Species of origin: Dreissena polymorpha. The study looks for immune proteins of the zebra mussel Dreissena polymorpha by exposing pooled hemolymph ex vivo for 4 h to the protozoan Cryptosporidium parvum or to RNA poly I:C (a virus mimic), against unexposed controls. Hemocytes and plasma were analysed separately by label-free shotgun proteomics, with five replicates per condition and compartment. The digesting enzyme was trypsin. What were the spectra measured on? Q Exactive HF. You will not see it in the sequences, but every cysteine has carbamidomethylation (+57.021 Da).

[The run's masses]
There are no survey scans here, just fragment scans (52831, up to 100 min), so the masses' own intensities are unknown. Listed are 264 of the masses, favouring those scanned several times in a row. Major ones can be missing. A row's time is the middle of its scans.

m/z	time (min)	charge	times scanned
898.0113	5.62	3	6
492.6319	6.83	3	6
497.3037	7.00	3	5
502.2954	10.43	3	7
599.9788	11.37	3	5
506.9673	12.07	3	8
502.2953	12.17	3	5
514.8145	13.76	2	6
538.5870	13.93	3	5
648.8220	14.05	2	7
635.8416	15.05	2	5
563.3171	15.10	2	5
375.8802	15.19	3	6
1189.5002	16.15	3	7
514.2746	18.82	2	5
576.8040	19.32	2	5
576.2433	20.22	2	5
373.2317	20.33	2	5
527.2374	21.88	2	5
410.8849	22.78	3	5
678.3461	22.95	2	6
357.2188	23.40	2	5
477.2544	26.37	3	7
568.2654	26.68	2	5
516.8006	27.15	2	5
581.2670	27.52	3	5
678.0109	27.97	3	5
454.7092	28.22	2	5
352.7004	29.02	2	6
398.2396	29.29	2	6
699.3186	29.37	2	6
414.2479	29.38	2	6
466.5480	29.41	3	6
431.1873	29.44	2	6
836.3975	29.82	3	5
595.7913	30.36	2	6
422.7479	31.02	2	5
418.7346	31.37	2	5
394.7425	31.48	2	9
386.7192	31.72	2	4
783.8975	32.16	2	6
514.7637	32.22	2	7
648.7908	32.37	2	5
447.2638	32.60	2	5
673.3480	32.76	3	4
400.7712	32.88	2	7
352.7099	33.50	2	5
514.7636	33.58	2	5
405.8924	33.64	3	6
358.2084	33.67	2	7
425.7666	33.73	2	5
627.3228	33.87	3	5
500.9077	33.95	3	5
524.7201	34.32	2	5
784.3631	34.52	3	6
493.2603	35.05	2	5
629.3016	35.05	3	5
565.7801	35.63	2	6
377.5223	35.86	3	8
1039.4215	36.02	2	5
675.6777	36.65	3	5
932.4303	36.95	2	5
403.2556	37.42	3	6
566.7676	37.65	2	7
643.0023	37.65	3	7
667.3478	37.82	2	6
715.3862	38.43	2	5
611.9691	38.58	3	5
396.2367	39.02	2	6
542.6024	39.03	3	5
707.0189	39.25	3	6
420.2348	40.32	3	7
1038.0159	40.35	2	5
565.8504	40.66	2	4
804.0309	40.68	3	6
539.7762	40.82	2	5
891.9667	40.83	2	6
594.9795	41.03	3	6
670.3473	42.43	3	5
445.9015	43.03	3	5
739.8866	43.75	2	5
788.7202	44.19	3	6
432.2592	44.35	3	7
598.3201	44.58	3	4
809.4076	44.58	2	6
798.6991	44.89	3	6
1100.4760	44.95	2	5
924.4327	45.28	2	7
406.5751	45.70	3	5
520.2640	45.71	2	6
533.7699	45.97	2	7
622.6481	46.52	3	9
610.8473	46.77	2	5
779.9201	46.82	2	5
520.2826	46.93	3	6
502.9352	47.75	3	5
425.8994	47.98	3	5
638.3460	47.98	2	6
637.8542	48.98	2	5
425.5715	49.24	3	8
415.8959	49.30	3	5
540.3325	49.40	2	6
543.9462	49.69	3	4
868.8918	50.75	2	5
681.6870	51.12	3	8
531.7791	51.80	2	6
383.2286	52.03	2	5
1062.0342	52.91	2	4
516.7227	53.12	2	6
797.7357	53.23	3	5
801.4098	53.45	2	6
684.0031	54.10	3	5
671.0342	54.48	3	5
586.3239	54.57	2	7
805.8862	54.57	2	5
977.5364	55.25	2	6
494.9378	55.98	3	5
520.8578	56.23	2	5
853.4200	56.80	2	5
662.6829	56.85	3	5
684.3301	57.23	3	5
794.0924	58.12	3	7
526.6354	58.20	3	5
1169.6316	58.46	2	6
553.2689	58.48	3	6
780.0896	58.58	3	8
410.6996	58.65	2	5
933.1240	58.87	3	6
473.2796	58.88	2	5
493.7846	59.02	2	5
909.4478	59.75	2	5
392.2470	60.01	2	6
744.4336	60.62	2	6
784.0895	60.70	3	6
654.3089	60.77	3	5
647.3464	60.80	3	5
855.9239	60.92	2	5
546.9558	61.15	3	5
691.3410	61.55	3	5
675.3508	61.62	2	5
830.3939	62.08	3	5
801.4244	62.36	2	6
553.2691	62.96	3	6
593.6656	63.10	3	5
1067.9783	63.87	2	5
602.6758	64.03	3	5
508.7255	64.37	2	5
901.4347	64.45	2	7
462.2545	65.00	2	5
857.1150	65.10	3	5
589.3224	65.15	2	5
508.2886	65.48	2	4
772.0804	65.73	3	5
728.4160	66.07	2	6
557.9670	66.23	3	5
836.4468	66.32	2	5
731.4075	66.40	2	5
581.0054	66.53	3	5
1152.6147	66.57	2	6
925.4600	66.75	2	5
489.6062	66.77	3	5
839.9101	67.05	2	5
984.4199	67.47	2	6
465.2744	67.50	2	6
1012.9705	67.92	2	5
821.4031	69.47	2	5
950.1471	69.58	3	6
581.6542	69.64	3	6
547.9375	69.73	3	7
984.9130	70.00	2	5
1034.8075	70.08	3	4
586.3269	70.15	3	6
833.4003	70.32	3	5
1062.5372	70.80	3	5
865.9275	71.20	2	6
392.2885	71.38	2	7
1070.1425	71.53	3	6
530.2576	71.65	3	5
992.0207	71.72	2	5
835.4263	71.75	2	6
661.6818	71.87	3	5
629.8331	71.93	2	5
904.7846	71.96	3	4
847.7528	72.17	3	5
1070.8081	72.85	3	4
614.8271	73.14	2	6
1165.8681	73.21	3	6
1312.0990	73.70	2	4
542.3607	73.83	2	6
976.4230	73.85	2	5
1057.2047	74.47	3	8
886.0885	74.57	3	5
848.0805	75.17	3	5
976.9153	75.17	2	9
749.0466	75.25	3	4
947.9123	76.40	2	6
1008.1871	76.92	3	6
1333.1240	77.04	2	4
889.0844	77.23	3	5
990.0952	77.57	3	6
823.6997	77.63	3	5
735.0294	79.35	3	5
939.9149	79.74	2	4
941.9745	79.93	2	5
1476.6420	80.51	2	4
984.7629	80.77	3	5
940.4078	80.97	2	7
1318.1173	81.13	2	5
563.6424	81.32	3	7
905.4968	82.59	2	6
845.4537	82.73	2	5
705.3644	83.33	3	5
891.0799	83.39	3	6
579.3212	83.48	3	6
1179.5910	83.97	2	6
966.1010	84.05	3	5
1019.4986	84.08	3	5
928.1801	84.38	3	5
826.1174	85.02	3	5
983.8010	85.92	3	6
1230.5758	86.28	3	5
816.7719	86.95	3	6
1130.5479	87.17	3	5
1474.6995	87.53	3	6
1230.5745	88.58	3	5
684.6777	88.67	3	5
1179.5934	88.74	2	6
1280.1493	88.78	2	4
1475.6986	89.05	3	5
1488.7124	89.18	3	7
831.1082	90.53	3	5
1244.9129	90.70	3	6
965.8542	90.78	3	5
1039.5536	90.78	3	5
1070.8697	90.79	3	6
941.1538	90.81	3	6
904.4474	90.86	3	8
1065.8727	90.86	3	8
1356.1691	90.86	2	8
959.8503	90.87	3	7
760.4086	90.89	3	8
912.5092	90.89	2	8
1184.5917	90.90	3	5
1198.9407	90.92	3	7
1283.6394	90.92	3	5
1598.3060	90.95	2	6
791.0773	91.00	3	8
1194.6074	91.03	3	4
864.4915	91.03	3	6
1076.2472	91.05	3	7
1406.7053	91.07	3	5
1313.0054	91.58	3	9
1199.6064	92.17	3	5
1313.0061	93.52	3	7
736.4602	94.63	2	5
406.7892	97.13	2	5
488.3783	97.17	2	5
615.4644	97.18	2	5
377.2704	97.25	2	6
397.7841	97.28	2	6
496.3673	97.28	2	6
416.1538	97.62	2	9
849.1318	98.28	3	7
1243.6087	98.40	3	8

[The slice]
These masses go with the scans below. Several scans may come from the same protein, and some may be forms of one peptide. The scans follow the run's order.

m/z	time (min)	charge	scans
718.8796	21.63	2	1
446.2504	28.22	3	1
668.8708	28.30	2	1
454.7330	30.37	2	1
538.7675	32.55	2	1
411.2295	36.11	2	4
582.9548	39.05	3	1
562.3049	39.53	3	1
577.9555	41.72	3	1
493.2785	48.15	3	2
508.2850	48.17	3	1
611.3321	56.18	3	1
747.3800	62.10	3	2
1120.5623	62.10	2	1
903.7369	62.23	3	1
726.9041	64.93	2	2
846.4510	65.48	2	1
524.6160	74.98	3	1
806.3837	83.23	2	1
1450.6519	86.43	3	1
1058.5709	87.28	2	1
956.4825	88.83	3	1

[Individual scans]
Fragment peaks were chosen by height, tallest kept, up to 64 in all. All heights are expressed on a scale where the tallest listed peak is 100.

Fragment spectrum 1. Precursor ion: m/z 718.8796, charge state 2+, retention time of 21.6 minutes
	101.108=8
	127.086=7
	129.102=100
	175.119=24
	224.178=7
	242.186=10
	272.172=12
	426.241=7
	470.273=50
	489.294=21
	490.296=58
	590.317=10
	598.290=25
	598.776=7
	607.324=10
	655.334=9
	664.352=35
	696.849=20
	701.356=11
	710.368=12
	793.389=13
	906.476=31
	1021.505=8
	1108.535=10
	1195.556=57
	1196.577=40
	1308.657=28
ID: KLSSDLEGHPTPR
Confidence in the match: 99%
Lower-ranked matches: none
Source protein: transketolase (DPMN_120763, A0A9D4JSG3)
Peak assignments: {"101.11": "a1", "175.12": "y1", "224.18": "b2-H2O", "242.19": "b2", "272.17": "y2", "470.27": "y4", "598.29": "y11^2", "607.32": "y5", "664.35": "y6", "710.37": "p-NH3^2", "793.39": "y7", "906.48": "y8", "1021.51": "y9", "1108.54": "y10", "1195.56": "y11", "1308.66": "y12"}

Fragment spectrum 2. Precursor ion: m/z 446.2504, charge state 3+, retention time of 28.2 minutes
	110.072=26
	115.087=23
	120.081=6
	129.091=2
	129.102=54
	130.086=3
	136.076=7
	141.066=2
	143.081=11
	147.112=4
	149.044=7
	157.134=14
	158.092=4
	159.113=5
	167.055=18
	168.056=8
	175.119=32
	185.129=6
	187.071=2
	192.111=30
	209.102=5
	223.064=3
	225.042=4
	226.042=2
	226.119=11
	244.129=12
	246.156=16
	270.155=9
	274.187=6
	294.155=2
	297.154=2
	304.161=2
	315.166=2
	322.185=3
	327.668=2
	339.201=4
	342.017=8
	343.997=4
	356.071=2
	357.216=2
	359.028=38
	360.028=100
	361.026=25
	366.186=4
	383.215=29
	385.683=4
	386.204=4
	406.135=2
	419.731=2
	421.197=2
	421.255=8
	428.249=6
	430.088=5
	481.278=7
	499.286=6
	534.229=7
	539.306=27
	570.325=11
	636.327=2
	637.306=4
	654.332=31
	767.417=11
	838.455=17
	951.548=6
ID: AADKLAIDGVHAR
Confidence in the match: 99%
Lower-ranked matches: none
Source protein: transketolase (DPMN_120763, A0A9D4JSG3)
Peak assignments: {"110.07": "imm(H)", "115.09": "a2", "143.08": "b2", "157.13": "internal-LA-CO", "158.09": "y1-NH3", "175.12": "y1", "185.13": "internal-LA", "187.07": "internal-AD", "192.11": "y3^2", "209.10": "internal-HA", "244.13": "internal-DK", "246.16": "y2", "270.16": "y5^2", "294.16": "internal-GVH", "315.17": "internal-ADK", "327.67": "y6^2", "357.22": "internal-DKL", "366.19": "y3-NH3", "383.22": "y3", "386.20": "b4", "419.73": "y8^2", "428.25": "internal-ADKL", "481.28": "b5-H2O", "499.29": "b5", "539.31": "y5", "570.33": "b6", "636.33": "y6-H2O", "637.31": "y6-NH3", "654.33": "y6", "767.42": "y7", "838.46": "y8"}

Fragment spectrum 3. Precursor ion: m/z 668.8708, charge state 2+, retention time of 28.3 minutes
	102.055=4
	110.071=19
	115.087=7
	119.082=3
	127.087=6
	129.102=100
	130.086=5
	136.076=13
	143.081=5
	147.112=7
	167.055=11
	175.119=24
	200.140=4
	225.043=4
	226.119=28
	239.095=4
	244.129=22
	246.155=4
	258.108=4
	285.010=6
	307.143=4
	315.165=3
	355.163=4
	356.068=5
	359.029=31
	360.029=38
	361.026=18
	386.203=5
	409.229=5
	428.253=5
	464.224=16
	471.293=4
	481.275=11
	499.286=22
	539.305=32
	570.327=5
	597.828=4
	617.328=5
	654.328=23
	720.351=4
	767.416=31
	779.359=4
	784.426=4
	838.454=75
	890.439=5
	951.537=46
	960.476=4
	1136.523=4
The same neutral mass as scan 2, in a different charge state and at about the same time. Shared peaks include that scan's b5, b6, y1, y2, y5, y6, y7 and y8.
ID: AADKLAIDGVHAR
Confidence in the match: 99%
Lower-ranked matches: none
Source protein: transketolase (DPMN_120763, A0A9D4JSG3)
Peak assignments: {"110.07": "imm(H)", "115.09": "a2", "143.08": "b2", "175.12": "y1", "244.13": "internal-DK", "246.16": "y2", "258.11": "b3", "315.17": "internal-ADK", "386.20": "b4", "428.25": "internal-ADKL", "471.29": "a5", "481.28": "b5-H2O", "499.29": "b5", "539.31": "y5", "570.33": "b6", "597.83": "y11^2", "654.33": "y6", "767.42": "y7", "838.45": "y8", "951.54": "y9"}

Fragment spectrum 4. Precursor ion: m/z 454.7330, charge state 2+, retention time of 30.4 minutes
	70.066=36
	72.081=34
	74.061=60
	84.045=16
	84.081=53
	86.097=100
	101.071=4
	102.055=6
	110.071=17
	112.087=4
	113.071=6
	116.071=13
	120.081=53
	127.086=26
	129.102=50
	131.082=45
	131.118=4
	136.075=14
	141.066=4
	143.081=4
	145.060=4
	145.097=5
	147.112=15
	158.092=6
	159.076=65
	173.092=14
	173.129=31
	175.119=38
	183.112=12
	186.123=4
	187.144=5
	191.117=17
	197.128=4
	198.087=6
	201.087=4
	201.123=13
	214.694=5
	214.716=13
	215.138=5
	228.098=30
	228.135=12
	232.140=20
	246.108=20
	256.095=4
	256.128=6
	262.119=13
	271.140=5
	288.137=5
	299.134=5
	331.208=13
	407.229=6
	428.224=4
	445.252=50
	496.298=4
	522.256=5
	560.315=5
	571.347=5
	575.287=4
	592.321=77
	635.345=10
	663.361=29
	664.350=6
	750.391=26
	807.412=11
ID: TGSAFNVGR
Confidence in the match: 99%
Lower-ranked matches: none
Source protein: Uncharacterized protein (DPMN_113373, A0A9D4KHE4)
Peak assignments: {"72.08": "imm(V)", "74.06": "a1", "112.09": "imm(R-NH3)", "120.08": "imm(F)", "131.08": "a2", "141.07": "b2-H2O", "145.06": "internal-GS", "158.09": "y1-NH3", "159.08": "b2", "175.12": "y1", "228.10": "b3-H2O", "232.14": "y2", "246.11": "b3", "262.12": "internal-FN", "271.14": "internal-NVG", "299.13": "b4-H2O", "331.21": "y3", "428.22": "y4-NH3", "445.25": "y4", "592.32": "y5", "663.36": "y6", "750.39": "y7", "807.41": "y8"}

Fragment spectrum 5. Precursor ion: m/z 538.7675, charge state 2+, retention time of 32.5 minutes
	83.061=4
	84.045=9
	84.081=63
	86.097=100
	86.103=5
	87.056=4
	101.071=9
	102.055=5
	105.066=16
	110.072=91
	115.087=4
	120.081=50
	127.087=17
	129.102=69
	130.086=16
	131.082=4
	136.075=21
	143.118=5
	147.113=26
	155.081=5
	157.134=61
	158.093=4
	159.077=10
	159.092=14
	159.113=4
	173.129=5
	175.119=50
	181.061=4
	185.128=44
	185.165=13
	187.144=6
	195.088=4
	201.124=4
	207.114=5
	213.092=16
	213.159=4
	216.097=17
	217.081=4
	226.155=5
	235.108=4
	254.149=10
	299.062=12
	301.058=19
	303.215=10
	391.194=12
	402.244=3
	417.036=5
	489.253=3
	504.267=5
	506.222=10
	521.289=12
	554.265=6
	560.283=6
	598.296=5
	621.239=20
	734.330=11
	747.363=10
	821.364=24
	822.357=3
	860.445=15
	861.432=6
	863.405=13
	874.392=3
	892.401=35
ID: ALASIDDSER
Confidence in the match: 99%
Lower-ranked matches: none
Source protein: t-SNARE coiled-coil homology domain-containing protein (DPMN_100216, A0A9D4LGD6)
Peak assignments: {"84.05": "imm(E-H2O)", "86.10": "imm(L/I)", "102.06": "imm(E)", "157.13": "a2", "158.09": "y1-NH3", "175.12": "y1", "185.13": "b2", "391.19": "y3", "506.22": "y4", "734.33": "y6", "821.36": "y7", "874.39": "y8-H2O", "892.40": "y8"}

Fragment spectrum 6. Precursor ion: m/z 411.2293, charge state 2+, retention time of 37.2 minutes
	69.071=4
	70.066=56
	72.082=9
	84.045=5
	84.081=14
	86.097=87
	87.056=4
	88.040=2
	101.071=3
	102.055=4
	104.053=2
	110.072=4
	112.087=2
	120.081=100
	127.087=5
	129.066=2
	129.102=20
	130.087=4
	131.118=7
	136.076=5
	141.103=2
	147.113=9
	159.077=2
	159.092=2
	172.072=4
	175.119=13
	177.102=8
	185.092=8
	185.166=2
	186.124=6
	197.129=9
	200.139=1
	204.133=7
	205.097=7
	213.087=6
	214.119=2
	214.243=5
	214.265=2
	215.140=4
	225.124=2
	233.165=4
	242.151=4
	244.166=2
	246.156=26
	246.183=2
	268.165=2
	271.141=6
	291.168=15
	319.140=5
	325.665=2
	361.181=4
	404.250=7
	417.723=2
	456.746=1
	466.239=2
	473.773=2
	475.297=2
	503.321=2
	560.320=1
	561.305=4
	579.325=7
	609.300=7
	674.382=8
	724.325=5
ID: FGNVLSGK
Confidence in the match: 99%
Lower-ranked matches: none
Source protein: protein-tyrosine-phosphatase (DPMN_129970, A0A9D4JXX9)
Peak assignments: {"72.08": "imm(V)", "84.08": "imm(K-NH3)", "86.10": "imm(L/I)", "87.06": "imm(N)", "120.08": "imm(F)", "129.10": "y1-H2O", "130.09": "y1-NH3", "147.11": "y1", "172.07": "internal-GN", "177.10": "a2", "186.12": "y2-H2O", "204.13": "y2", "205.10": "b2", "214.12": "internal-NV", "271.14": "internal-GNV", "291.17": "y3", "319.14": "b3", "404.25": "y4", "503.32": "y5", "674.38": "y7"}

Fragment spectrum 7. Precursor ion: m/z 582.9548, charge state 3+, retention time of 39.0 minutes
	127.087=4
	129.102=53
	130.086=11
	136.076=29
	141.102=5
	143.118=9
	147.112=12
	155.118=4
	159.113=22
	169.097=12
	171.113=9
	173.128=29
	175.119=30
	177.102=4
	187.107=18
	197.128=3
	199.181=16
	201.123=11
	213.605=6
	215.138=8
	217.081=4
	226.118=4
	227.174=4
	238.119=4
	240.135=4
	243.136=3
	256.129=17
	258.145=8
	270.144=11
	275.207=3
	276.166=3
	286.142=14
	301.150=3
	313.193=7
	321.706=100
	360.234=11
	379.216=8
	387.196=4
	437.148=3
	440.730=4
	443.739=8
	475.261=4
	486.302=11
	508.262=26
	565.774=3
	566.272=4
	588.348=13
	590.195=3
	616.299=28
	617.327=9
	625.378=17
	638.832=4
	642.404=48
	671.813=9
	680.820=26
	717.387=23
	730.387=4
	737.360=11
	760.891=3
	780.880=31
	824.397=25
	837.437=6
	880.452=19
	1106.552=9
ID: VSSLETDEEDPIRTR
Confidence in the match: 99%
Lower-ranked matches: none
Source protein: Uncharacterized protein (DPMN_134400, A0A9D4FXA6)
Peak assignments: {"159.11": "a2", "169.10": "b2-H2O", "173.13": "internal-SL-CO", "175.12": "y1", "187.11": "b2", "201.12": "internal-SL", "217.08": "internal-TD", "256.13": "b3-H2O", "276.17": "y2", "313.19": "y5-NH3^2", "321.71": "y5^2", "379.22": "y6^2", "443.74": "y7^2", "508.26": "y8^2", "565.77": "y9^2", "566.27": "y9^2 13C", "616.30": "y10^2", "625.38": "y5-NH3", "642.40": "y5", "671.81": "y11-H2O^2", "680.82": "y11^2", "737.36": "y12^2", "780.88": "y13^2", "824.40": "y14^2"}

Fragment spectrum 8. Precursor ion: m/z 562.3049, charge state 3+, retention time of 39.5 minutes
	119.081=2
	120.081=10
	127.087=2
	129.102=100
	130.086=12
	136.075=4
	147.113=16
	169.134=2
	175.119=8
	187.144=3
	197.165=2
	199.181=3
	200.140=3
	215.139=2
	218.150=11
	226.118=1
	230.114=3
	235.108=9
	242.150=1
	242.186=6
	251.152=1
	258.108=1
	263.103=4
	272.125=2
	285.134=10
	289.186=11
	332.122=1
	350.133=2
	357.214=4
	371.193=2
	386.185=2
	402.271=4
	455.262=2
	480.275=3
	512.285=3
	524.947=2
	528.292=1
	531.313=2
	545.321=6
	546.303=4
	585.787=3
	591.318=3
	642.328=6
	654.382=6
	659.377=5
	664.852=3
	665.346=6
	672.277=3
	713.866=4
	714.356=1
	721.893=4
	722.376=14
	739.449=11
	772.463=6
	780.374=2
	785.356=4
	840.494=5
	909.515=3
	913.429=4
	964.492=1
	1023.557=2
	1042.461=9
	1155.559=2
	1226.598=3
ID: LKDFSANHLQEIAAK
Confidence in the match: 99%
Lower-ranked matches: none
Source protein: Mitochondrial 3-ketoacyl-coa thiolase (DPMN_008950, A0A9D4N0A8)
Peak assignments: {"120.08": "imm(F)", "129.10": "y1-H2O", "130.09": "y1-NH3", "147.11": "y1", "200.14": "y2-H2O", "218.15": "y2", "242.19": "b2", "289.19": "y3", "332.12": "internal-DFS-H2O", "350.13": "internal-DFS", "357.21": "b3", "371.19": "internal-LQE", "402.27": "y4", "455.26": "y8^2", "512.29": "y9^2", "531.31": "y5", "591.32": "b5", "642.33": "b11^2", "659.38": "y6", "664.85": "y12^2", "722.38": "y13^2", "772.46": "y7", "909.52": "y8", "1023.56": "y9"}

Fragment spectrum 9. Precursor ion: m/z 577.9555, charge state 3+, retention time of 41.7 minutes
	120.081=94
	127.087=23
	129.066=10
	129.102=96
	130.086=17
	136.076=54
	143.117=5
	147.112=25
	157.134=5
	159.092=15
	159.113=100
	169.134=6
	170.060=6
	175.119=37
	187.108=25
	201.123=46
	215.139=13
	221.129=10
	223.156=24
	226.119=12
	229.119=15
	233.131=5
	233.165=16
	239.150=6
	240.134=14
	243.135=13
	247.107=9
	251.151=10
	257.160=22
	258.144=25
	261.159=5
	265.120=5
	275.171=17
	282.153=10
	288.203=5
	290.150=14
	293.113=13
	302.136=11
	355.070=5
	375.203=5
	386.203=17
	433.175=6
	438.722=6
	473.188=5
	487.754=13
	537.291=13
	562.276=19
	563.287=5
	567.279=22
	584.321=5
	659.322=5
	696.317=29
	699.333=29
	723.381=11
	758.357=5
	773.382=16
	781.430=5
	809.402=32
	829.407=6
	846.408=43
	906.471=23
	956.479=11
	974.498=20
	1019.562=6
ID: SVDLEDVKFHQCVR
Confidence in the match: 99%
Lower-ranked matches: none
Source protein: MHD domain-containing protein (DPMN_105054, A0A9D4K228)
Peak assignments: {"120.08": "imm(F)", "159.11": "a2", "175.12": "y1", "187.11": "b2", "257.16": "y2-NH3", "302.14": "b3", "473.19": "internal-DLED", "487.75": "y7^2", "537.29": "y8^2", "562.28": "y4", "659.32": "y10^2", "699.33": "y5", "758.36": "b7", "773.38": "y12^2", "846.41": "y6", "974.50": "y7"}

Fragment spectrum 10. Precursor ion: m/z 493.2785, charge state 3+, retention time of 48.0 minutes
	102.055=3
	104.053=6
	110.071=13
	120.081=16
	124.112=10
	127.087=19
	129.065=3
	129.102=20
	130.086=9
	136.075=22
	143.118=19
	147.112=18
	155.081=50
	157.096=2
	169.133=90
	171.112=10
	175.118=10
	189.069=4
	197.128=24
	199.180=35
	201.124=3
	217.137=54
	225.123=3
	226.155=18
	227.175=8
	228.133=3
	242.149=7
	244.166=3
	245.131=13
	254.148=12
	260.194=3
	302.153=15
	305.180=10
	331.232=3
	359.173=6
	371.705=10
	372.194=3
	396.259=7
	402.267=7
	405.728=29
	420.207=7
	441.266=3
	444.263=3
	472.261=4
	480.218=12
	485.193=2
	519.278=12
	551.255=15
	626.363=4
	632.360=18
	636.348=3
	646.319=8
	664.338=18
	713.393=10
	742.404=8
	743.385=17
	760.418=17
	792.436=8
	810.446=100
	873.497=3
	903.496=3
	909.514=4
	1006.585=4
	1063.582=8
ID: IMGIGPVPSSHAALK
Confidence in the match: 99%
Lower-ranked matches: none
Source protein: Mitochondrial 3-ketoacyl-coa thiolase (DPMN_008950, A0A9D4N0A8)
Peak assignments: {"104.05": "imm(M)", "110.07": "imm(H)", "129.10": "y1-H2O", "130.09": "y1-NH3", "147.11": "y1", "217.14": "a2", "228.13": "internal-GIG", "245.13": "b2", "254.15": "internal-GPV", "260.19": "y2", "302.15": "b3", "331.23": "y3", "359.17": "internal-MGIG", "402.27": "y4", "405.73": "y8^2", "444.26": "a5", "472.26": "b5", "480.22": "internal-PSSHA", "551.26": "internal-PSSHAA", "626.36": "y6", "713.39": "y7", "792.44": "y8-H2O", "810.45": "y8", "909.51": "y9", "1006.59": "y10", "1063.58": "y11"}

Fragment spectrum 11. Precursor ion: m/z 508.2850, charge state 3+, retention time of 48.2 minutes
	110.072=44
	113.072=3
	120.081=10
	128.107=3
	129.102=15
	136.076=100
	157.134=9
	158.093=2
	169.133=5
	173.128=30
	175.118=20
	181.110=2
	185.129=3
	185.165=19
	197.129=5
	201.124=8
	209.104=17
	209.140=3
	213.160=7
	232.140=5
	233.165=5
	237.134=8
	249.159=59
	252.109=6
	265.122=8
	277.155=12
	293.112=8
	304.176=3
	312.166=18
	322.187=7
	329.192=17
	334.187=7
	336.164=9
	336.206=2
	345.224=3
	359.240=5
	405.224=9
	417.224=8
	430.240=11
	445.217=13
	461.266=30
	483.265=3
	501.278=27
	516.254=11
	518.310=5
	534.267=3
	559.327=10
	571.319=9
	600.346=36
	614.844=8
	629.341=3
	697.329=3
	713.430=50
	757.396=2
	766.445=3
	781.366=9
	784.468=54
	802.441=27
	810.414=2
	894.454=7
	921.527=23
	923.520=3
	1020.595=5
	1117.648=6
ID: LYEPVHAIVATPGR
Confidence in the match: 99%
Lower-ranked matches: none
Source protein: RNA helicase (DPMN_150876, A0A9D4J6E5)
Peak assignments: {"110.07": "imm(H)", "136.08": "imm(Y)", "157.13": "internal-AI-CO", "158.09": "y1-NH3", "169.13": "internal-PV-CO", "175.12": "y1", "181.11": "internal-HA-CO", "185.13": "internal-AI", "185.17": "internal-IV-CO", "197.13": "internal-PV", "209.10": "internal-HA", "209.14": "internal-VH-CO", "213.16": "internal-IV", "232.14": "y2", "237.13": "internal-VH", "249.16": "a2", "277.16": "b2", "293.11": "internal-YE", "312.17": "y3-NH3", "322.19": "internal-HAI", "329.19": "y3", "334.19": "internal-PVH", "405.22": "internal-PVHA", "430.24": "y4", "461.27": "y9^2", "483.27": "y5-H2O", "501.28": "y5", "518.31": "internal-PVHAI", "559.33": "y11^2", "600.35": "y6", "614.84": "y12-H2O^2", "713.43": "y7", "784.47": "y8", "810.41": "b7", "921.53": "y9", "1020.60": "y10", "1117.65": "y11"}

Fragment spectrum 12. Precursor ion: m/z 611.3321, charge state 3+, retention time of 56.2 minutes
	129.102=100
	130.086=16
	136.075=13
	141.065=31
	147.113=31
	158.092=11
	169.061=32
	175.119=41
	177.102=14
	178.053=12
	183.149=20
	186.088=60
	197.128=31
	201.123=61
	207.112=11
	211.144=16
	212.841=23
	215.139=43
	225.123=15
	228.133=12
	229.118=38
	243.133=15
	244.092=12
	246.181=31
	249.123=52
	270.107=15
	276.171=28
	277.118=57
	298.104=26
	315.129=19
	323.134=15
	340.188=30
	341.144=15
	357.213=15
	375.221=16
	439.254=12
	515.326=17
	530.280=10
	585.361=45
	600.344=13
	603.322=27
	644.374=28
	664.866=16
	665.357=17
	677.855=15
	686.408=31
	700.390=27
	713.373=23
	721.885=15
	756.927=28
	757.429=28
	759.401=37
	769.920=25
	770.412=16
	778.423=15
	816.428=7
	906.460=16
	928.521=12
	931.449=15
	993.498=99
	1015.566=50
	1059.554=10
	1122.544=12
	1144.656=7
ID: ANEAGVFKSEITPIEVK
Confidence in the match: 99%
Lower-ranked matches: none
Source protein: Mitochondrial 3-ketoacyl-coa thiolase (DPMN_008950, A0A9D4N0A8)
Peak assignments: {"129.10": "y1-H2O", "130.09": "y1-NH3", "147.11": "y1", "158.09": "a2", "169.06": "b2-NH3", "186.09": "b2", "228.13": "internal-AGV", "246.18": "y2", "298.10": "b3-NH3", "315.13": "b3", "340.19": "internal-PIE", "357.21": "y3-H2O", "375.22": "y3", "439.25": "internal-PIEV", "585.36": "y5", "686.41": "y6", "1015.57": "y9"}

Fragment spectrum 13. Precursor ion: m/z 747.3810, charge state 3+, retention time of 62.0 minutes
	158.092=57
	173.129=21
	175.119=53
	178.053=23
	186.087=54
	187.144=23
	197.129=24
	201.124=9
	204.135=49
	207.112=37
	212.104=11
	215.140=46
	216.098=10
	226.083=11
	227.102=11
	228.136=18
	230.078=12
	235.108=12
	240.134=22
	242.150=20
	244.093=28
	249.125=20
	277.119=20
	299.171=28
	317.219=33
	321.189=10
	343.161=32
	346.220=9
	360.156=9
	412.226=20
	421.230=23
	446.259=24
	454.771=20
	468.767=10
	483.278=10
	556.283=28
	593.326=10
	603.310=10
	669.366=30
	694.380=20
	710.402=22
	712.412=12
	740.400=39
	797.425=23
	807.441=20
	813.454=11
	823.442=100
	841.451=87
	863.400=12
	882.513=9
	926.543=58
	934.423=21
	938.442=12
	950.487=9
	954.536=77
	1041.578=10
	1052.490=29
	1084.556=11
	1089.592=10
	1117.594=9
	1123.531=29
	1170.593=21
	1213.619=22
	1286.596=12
ID: TSRPNIATIYANDETFEIGK
Confidence in the match: 99%
Lower-ranked matches: none
Source protein: transketolase (DPMN_120763, A0A9D4JSG3)
Peak assignments: {"158.09": "internal-AN-CO", "186.09": "internal-AN", "187.14": "internal-TI-CO", "197.13": "internal-TI-H2O", "204.14": "y2", "207.11": "internal-YA-CO", "212.10": "internal-PN", "215.14": "internal-TI", "228.14": "internal-NI", "230.08": "internal-ND", "235.11": "internal-YA", "249.13": "internal-TF", "277.12": "internal-FE", "299.17": "internal-NIA", "317.22": "y3", "412.23": "b8-H2O^2", "421.23": "b8^2", "446.26": "y4", "468.77": "b9-H2O^2", "556.28": "b5", "593.33": "y5", "669.37": "b6", "694.38": "y6", "712.41": "a7", "740.40": "b7", "813.45": "a8", "823.44": "b8-H2O", "841.45": "b8", "926.54": "a9", "938.44": "y8", "954.54": "b9", "1052.49": "y9", "1117.59": "b10", "1123.53": "y10", "1286.60": "y11"}

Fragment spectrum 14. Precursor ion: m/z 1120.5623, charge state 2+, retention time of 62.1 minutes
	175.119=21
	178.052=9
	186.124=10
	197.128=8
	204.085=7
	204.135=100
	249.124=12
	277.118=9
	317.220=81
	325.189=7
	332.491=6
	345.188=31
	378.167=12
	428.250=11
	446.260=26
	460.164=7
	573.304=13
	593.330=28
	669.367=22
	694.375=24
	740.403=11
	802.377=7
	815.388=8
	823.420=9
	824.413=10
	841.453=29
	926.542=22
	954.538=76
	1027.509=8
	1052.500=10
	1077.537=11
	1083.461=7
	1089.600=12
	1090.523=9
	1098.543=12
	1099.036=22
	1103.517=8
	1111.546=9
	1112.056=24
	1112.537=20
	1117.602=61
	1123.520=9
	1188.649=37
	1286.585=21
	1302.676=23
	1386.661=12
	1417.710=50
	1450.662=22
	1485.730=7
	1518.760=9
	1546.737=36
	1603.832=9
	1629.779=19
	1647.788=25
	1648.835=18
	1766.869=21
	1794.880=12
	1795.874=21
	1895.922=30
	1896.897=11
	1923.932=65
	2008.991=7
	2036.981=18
Same neutral mass as scan 13, at another charge and at about the same time. The peaks in common include that scan's y2, y3, y4, y5, y6, y9, y10 and y11.
ID: TSRPNIATIYANDETFEIGK
Confidence in the match: 99%
Lower-ranked matches: none
Source protein: transketolase (DPMN_120763, A0A9D4JSG3)
Peak assignments: {"186.12": "y2-H2O", "204.14": "y2", "249.12": "internal-TF", "277.12": "internal-FE", "317.22": "y3", "325.19": "internal-PNI", "345.19": "b3", "378.17": "internal-ETF", "428.25": "y4-H2O", "446.26": "y4", "593.33": "y5", "669.37": "b6", "694.38": "y6", "740.40": "b7", "815.39": "b15-H2O^2", "823.42": "y7", "824.41": "b15^2", "841.45": "b8", "926.54": "a9", "954.54": "b9", "1052.50": "y9", "1089.60": "a10", "1111.55": "p-H2O^2", "1112.06": "p-NH3^2", "1117.60": "b10", "1123.52": "y10", "1188.65": "b11", "1286.59": "y11", "1302.68": "b12", "1417.71": "b13", "1518.76": "a14", "1546.74": "b14", "1629.78": "b15-H2O", "1647.79": "b15", "1766.87": "a16", "1794.88": "b16", "1795.87": "b16 13C", "1895.92": "y17", "1923.93": "b17", "2008.99": "a18", "2036.98": "b18"}

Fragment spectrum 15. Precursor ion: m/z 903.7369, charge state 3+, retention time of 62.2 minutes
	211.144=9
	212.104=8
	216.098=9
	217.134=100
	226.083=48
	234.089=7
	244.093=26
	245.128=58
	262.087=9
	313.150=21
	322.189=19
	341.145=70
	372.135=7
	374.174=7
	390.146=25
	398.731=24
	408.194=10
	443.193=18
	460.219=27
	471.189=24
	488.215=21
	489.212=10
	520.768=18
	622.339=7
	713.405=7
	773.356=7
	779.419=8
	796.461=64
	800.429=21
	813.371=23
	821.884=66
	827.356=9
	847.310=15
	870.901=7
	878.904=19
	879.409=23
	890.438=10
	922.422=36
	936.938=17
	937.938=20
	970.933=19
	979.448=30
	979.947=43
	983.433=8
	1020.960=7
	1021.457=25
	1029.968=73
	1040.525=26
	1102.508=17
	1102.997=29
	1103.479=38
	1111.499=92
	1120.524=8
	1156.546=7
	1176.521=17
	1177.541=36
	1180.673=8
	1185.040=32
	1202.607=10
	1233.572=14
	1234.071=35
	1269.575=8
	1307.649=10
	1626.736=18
ID: [Acetyl]-SNPFYTNSNPFENDEDNHTIRR
Confidence in the match: 99%
Lower-ranked matches: none
Source protein: t-SNARE coiled-coil homology domain-containing protein (DPMN_100216, A0A9D4LGD6)
Peak assignments: {"212.10": "internal-NP", "216.10": "a2", "217.13": "internal-PF-CO", "226.08": "b2-H2O", "244.09": "b2", "245.13": "internal-PF", "313.15": "a3", "341.15": "b3", "374.17": "internal-PFE", "398.73": "y6^2", "408.19": "internal-PFY", "460.22": "a4", "471.19": "b4-NH3", "488.22": "b4", "520.77": "y8^2", "773.36": "y12^2", "796.46": "y6", "813.37": "y13-NH3^2", "821.88": "y13^2", "878.90": "y14^2", "879.41": "y14^2 13C", "922.42": "y15^2", "970.93": "y16-NH3^2", "979.45": "y16^2", "979.95": "y16^2 13C", "1020.96": "y17-H2O^2", "1021.46": "y17-NH3^2", "1029.97": "y17^2", "1040.53": "y8", "1103.00": "y18-NH3^2", "1111.50": "y18^2", "1176.52": "y19-NH3^2", "1185.04": "y19^2", "1233.57": "y20^2", "1234.07": "y20^2 13C"}

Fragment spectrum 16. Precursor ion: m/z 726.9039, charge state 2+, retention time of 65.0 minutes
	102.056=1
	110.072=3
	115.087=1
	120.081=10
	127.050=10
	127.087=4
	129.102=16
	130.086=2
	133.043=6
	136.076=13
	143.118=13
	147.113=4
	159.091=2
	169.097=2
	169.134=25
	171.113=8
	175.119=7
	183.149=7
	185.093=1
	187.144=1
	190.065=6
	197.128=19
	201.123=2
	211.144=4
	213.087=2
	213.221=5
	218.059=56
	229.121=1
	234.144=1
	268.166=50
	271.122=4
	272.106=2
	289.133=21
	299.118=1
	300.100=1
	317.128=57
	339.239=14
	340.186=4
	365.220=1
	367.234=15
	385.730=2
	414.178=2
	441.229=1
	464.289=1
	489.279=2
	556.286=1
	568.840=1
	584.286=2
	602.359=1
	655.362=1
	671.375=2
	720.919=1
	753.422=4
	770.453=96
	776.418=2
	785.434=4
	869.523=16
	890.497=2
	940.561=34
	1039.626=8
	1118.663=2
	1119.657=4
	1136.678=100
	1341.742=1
ID: CGVPVAVPALTVNR
Confidence in the match: 99%
Lower-ranked matches: none
Source protein: Mitochondrial 3-ketoacyl-coa thiolase (DPMN_008950, A0A9D4N0A8)
Peak assignments: {"133.04": "a1", "143.12": "internal-VA-CO", "169.10": "internal-PA", "169.13": "internal-VP-CO", "171.11": "internal-VA", "175.12": "y1", "190.07": "a2", "197.13": "internal-VP", "201.12": "internal-TV", "218.06": "b2", "268.17": "internal-PVA", "289.13": "a3", "299.12": "b3-H2O", "317.13": "b3", "367.23": "internal-VPVA", "385.73": "y7^2", "414.18": "b4", "464.29": "internal-PVAVP", "489.28": "y4", "568.84": "y11^2", "584.29": "b6", "602.36": "y5", "753.42": "y7-NH3", "770.45": "y7", "869.52": "y8", "940.56": "y9", "1039.63": "y10", "1118.66": "y11-H2O", "1119.66": "y11-NH3", "1136.68": "y11"}

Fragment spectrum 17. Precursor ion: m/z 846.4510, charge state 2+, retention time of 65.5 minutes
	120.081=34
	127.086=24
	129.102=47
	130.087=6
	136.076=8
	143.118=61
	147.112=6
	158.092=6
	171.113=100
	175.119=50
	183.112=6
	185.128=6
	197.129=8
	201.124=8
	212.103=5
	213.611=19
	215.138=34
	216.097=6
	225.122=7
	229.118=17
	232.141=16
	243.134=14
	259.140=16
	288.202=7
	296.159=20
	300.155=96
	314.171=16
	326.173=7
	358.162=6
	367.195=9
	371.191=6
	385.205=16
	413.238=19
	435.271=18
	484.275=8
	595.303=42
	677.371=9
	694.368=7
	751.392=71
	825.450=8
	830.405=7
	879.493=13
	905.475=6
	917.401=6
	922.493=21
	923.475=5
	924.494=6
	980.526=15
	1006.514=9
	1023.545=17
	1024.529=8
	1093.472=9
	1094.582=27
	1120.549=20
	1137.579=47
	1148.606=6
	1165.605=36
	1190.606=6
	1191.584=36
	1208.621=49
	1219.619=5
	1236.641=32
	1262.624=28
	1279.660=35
ID: AVELAANTK[Carbamyl]GVCFIR
Confidence in the match: 90%
Lower-ranked matches: none
Source protein: transketolase (DPMN_120763, A0A9D4JSG3)
Peak assignments: {"120.08": "imm(F)", "143.12": "a2", "158.09": "y1-NH3", "171.11": "b2", "175.12": "y1", "185.13": "internal-LA", "201.12": "internal-VE-CO", "215.14": "internal-EL-CO", "216.10": "internal-NT", "225.12": "internal-EL-H2O", "229.12": "internal-VE", "243.13": "internal-EL", "288.20": "y2", "296.16": "internal-ELA-H2O", "300.16": "b3", "314.17": "internal-ELA", "413.24": "b4", "435.27": "y3", "484.28": "b5", "595.30": "y4", "694.37": "y5", "751.39": "y6", "905.48": "y7-NH3", "922.49": "y7", "980.53": "b10-H2O", "1006.51": "y8-NH3", "1023.55": "y8", "1120.55": "y9-NH3", "1137.58": "y9", "1190.61": "y10-H2O", "1191.58": "y10-NH3", "1208.62": "y10", "1262.62": "y11-NH3", "1279.66": "y11"}

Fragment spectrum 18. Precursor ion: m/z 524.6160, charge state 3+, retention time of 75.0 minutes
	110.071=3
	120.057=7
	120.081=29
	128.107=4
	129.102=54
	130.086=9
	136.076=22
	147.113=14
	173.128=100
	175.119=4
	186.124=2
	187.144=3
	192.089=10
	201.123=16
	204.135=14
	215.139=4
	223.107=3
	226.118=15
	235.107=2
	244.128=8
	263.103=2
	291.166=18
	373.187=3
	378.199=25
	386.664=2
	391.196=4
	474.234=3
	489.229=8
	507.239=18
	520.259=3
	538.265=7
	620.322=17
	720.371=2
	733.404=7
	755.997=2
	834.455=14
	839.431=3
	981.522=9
ID: SLFDKFTLLESSGK
Confidence in the match: 99%
Lower-ranked matches: none
Source protein: Uncharacterized protein (DPMN_134400, A0A9D4FXA6)
Peak assignments: {"120.08": "imm(F)", "129.10": "y1-H2O", "130.09": "y1-NH3", "147.11": "y1", "173.13": "a2", "186.12": "y2-H2O", "187.14": "internal-TL-CO", "201.12": "b2", "204.14": "y2", "215.14": "internal-TL", "235.11": "internal-FD-CO", "244.13": "internal-DK", "263.10": "internal-FD", "291.17": "y3", "378.20": "y4", "391.20": "internal-FDK", "489.23": "y5-H2O", "507.24": "y5", "538.27": "internal-FDKF", "620.32": "y6", "720.37": "b6-H2O", "733.40": "y7", "834.46": "y8", "839.43": "b7", "981.52": "y9"}

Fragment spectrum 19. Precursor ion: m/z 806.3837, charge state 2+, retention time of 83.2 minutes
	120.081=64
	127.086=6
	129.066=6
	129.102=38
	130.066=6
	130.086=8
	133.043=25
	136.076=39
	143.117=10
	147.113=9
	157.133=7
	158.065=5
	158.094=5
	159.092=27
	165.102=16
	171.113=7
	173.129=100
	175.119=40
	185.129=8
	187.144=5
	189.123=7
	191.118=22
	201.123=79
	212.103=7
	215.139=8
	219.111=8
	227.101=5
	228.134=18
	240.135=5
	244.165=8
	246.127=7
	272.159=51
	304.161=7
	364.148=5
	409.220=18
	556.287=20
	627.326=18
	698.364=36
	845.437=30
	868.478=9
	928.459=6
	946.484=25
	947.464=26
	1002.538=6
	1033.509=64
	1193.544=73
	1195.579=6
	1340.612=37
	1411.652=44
ID: TVAFCSTFAAFFSR
Confidence in the match: 99%
Lower-ranked matches: none
Source protein: transketolase (DPMN_120763, A0A9D4JSG3)
Peak assignments: {"120.08": "imm(F)", "133.04": "imm(C(cam))", "143.12": "internal-VA-CO", "158.09": "y1-NH3", "171.11": "internal-VA", "173.13": "a2", "175.12": "y1", "191.12": "internal-AF-CO", "201.12": "b2", "219.11": "internal-AF", "244.17": "a3", "272.16": "b3", "409.22": "y3", "556.29": "y4", "627.33": "y5", "698.36": "y6", "845.44": "y7", "928.46": "y8-H2O", "946.48": "y8", "1033.51": "y9", "1193.54": "y10", "1340.61": "y11", "1411.65": "y12"}

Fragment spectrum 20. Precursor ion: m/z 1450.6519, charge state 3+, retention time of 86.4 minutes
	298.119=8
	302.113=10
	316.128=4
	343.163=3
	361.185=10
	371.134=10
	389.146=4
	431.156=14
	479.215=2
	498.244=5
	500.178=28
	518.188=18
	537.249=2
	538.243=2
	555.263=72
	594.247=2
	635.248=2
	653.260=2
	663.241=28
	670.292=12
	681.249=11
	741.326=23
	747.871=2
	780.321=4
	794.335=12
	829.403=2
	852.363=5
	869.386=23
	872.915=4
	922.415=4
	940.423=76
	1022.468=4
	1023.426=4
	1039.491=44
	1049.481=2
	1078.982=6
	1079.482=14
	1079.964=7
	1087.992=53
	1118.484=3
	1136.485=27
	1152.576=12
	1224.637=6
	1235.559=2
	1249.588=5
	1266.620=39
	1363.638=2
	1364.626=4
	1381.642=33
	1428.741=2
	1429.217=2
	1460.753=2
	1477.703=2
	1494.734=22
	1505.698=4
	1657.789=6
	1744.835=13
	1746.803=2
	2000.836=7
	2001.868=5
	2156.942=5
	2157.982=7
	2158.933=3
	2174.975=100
ID: HLELM[Oxidation]EEHTYGNFNFQQDEEEDTIGDTLSVSSSTGQSR as its M+3 isotope
Confidence in the match: 50%
Lower-ranked matches: none
Source protein: protein-tyrosine-phosphatase (DPMN_129970, A0A9D4JXX9), if the peptide is right
Peak assignments: {"498.24": "y10^2", "747.87": "y15^2", "1049.48": "y20^2", "1118.48": "b9-H2O", "1136.49": "b9", "1235.56": "b10-CH4SO", "1363.64": "y14-H2O", "1364.63": "y14-NH3", "1381.64": "y14", "1477.70": "y15-NH3", "1494.73": "y15"}

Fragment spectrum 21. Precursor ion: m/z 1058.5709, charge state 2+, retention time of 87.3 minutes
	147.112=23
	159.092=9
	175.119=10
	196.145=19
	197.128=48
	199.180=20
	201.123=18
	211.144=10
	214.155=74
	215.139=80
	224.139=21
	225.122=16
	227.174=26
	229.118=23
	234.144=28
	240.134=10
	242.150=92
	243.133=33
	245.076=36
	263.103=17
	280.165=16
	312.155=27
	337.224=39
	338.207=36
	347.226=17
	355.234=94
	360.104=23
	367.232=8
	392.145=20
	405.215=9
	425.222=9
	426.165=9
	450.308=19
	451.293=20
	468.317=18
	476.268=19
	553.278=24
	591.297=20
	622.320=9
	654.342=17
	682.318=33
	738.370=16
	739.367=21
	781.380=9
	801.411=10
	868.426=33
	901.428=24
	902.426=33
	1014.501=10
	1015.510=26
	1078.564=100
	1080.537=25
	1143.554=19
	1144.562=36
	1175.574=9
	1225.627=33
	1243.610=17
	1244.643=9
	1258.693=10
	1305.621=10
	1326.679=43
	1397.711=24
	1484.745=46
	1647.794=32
ID: QILLYSATFPLSVEQFMK as its M+1 isotope
Confidence in the match: 99%
Lower-ranked matches: none
Source protein: RNA helicase (DPMN_150876, A0A9D4J6E5)
Peak assignments: {"147.11": "y1", "199.18": "internal-IL-CO", "201.12": "internal-LS", "211.14": "internal-PL", "214.16": "a2", "224.14": "b2-H2O", "225.12": "b2-NH3", "227.17": "internal-IL", "229.12": "internal-VE", "242.15": "b2", "337.22": "b3-H2O", "338.21": "b3-NH3", "355.23": "b3", "425.22": "y3", "450.31": "b4-H2O", "451.29": "b4-NH3", "468.32": "b4", "553.28": "y4", "654.34": "internal-PLSVEQ", "682.32": "y5", "781.38": "y6", "868.43": "y7", "1078.56": "y9", "1225.63": "y10", "1326.68": "y11", "1397.71": "y12", "1484.75": "y13", "1647.79": "y14"}

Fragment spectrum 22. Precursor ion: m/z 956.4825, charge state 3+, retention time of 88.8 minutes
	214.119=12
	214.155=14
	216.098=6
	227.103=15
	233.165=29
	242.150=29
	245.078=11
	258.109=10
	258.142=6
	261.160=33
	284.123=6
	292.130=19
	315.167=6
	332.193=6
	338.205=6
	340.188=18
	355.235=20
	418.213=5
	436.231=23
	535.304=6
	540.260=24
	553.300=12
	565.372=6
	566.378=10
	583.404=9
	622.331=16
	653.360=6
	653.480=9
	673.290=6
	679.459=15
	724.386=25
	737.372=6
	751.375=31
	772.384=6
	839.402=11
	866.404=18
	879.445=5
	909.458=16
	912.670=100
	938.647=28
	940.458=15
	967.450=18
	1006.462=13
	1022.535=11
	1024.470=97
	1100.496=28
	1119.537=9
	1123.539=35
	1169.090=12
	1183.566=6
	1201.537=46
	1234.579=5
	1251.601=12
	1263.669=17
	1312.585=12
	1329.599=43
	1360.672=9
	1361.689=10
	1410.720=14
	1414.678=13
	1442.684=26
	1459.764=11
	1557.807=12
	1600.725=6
ID: VNPELVGSLVFGNVIQTCTDAIYMAR
Confidence in the match: 90%
Lower-ranked matches: none
Source protein: Mitochondrial 3-ketoacyl-coa thiolase (DPMN_008950, A0A9D4N0A8)
Peak assignments: {"214.12": "b2", "340.19": "internal-PEL", "418.21": "internal-VFGN", "540.26": "y4", "553.30": "b5", "724.39": "y6", "839.40": "y7", "940.46": "y8", "1100.50": "y9", "1201.54": "y10", "1329.60": "y11", "1442.68": "y12"}

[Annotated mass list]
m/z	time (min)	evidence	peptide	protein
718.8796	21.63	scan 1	KLSSDLEGHPTPR	transketolase (A0A9D4JSG3)
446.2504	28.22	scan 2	AADKLAIDGVHAR	transketolase (A0A9D4JSG3)
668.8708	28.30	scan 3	AADKLAIDGVHAR	transketolase (A0A9D4JSG3)
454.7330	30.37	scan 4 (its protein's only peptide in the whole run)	TGSAFNVGR	Uncharacterized protein (A0A9D4KHE4) (rests on one peptide)
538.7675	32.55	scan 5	ALASIDDSER	t-SNARE coiled-coil homology domain-containing protein (A0A9D4LGD6)
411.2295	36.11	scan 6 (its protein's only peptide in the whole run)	FGNVLSGK	protein-tyrosine-phosphatase (A0A9D4JXX9) (rests on one peptide)
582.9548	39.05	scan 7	VSSLETDEEDPIRTR	Uncharacterized protein (A0A9D4FXA6)
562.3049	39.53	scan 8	LKDFSANHLQEIAAK	Mitochondrial 3-ketoacyl-coa thiolase (A0A9D4N0A8)
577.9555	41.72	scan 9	SVDLEDVKFHQCVR	MHD domain-containing protein (A0A9D4K228)
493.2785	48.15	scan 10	IMGIGPVPSSHAALK	Mitochondrial 3-ketoacyl-coa thiolase (A0A9D4N0A8)
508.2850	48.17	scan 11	LYEPVHAIVATPGR	RNA helicase (A0A9D4J6E5)
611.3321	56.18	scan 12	ANEAGVFKSEITPIEVK	Mitochondrial 3-ketoacyl-coa thiolase (A0A9D4N0A8)
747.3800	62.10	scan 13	TSRPNIATIYANDETFEIGK	transketolase (A0A9D4JSG3)
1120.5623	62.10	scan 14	TSRPNIATIYANDETFEIGK	transketolase (A0A9D4JSG3)
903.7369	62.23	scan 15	[Acetyl]-SNPFYTNSNPFENDEDNHTIRR	t-SNARE coiled-coil homology domain-containing protein (A0A9D4LGD6)
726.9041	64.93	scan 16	CGVPVAVPALTVNR	Mitochondrial 3-ketoacyl-coa thiolase (A0A9D4N0A8)
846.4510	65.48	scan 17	AVELAANTK[Carbamyl]GVCFIR	transketolase (A0A9D4JSG3)
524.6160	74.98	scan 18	SLFDKFTLLESSGK	Uncharacterized protein (A0A9D4FXA6)
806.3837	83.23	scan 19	TVAFCSTFAAFFSR	transketolase (A0A9D4JSG3)
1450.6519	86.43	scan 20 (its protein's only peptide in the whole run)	HLELM[Oxidation]EEHTYGNFNFQQDEEEDTIGDTLSVSSSTGQSR as its M+3 isotope (only a guess)	protein-tyrosine-phosphatase (A0A9D4JXX9), if the peptide is right (rests on one peptide)
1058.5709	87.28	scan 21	QILLYSATFPLSVEQFMK as its M+1 isotope	RNA helicase (A0A9D4J6E5)
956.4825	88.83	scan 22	VNPELVGSLVFGNVIQTCTDAIYMAR	Mitochondrial 3-ketoacyl-coa thiolase (A0A9D4N0A8)

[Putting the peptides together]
- Scans 1, 2, 3, 13, 14, 17 and 19: 5 peptides of transketolase (DPMN_120763, A0A9D4JSG3). These scans cover residues 102-114, 386-399, 461-495 and 522-534 of its 625 residues.
- Scans 5 and 15: 2 peptides of t-SNARE coiled-coil homology domain-containing protein (DPMN_100216, A0A9D4LGD6). These scans cover residues 2-23 and 58-67 of its 258 residues.
- Scans 7 and 18: 2 peptides of Uncharacterized protein (DPMN_134400, A0A9D4FXA6). These scans cover residues 52-65 and 139-153 of its 408 residues.
- Scans 8, 10, 12, 16 and 22: 5 peptides of Mitochondrial 3-ketoacyl-coa thiolase (DPMN_008950, A0A9D4N0A8). These scans cover residues 27-41, 49-74, 80-93, 196-212 and 294-308 of its 399 residues.
- Scans 11 and 21: 2 peptides of RNA helicase (DPMN_150876, A0A9D4J6E5). These scans cover residues 167-180 and 227-244 of its 446 residues.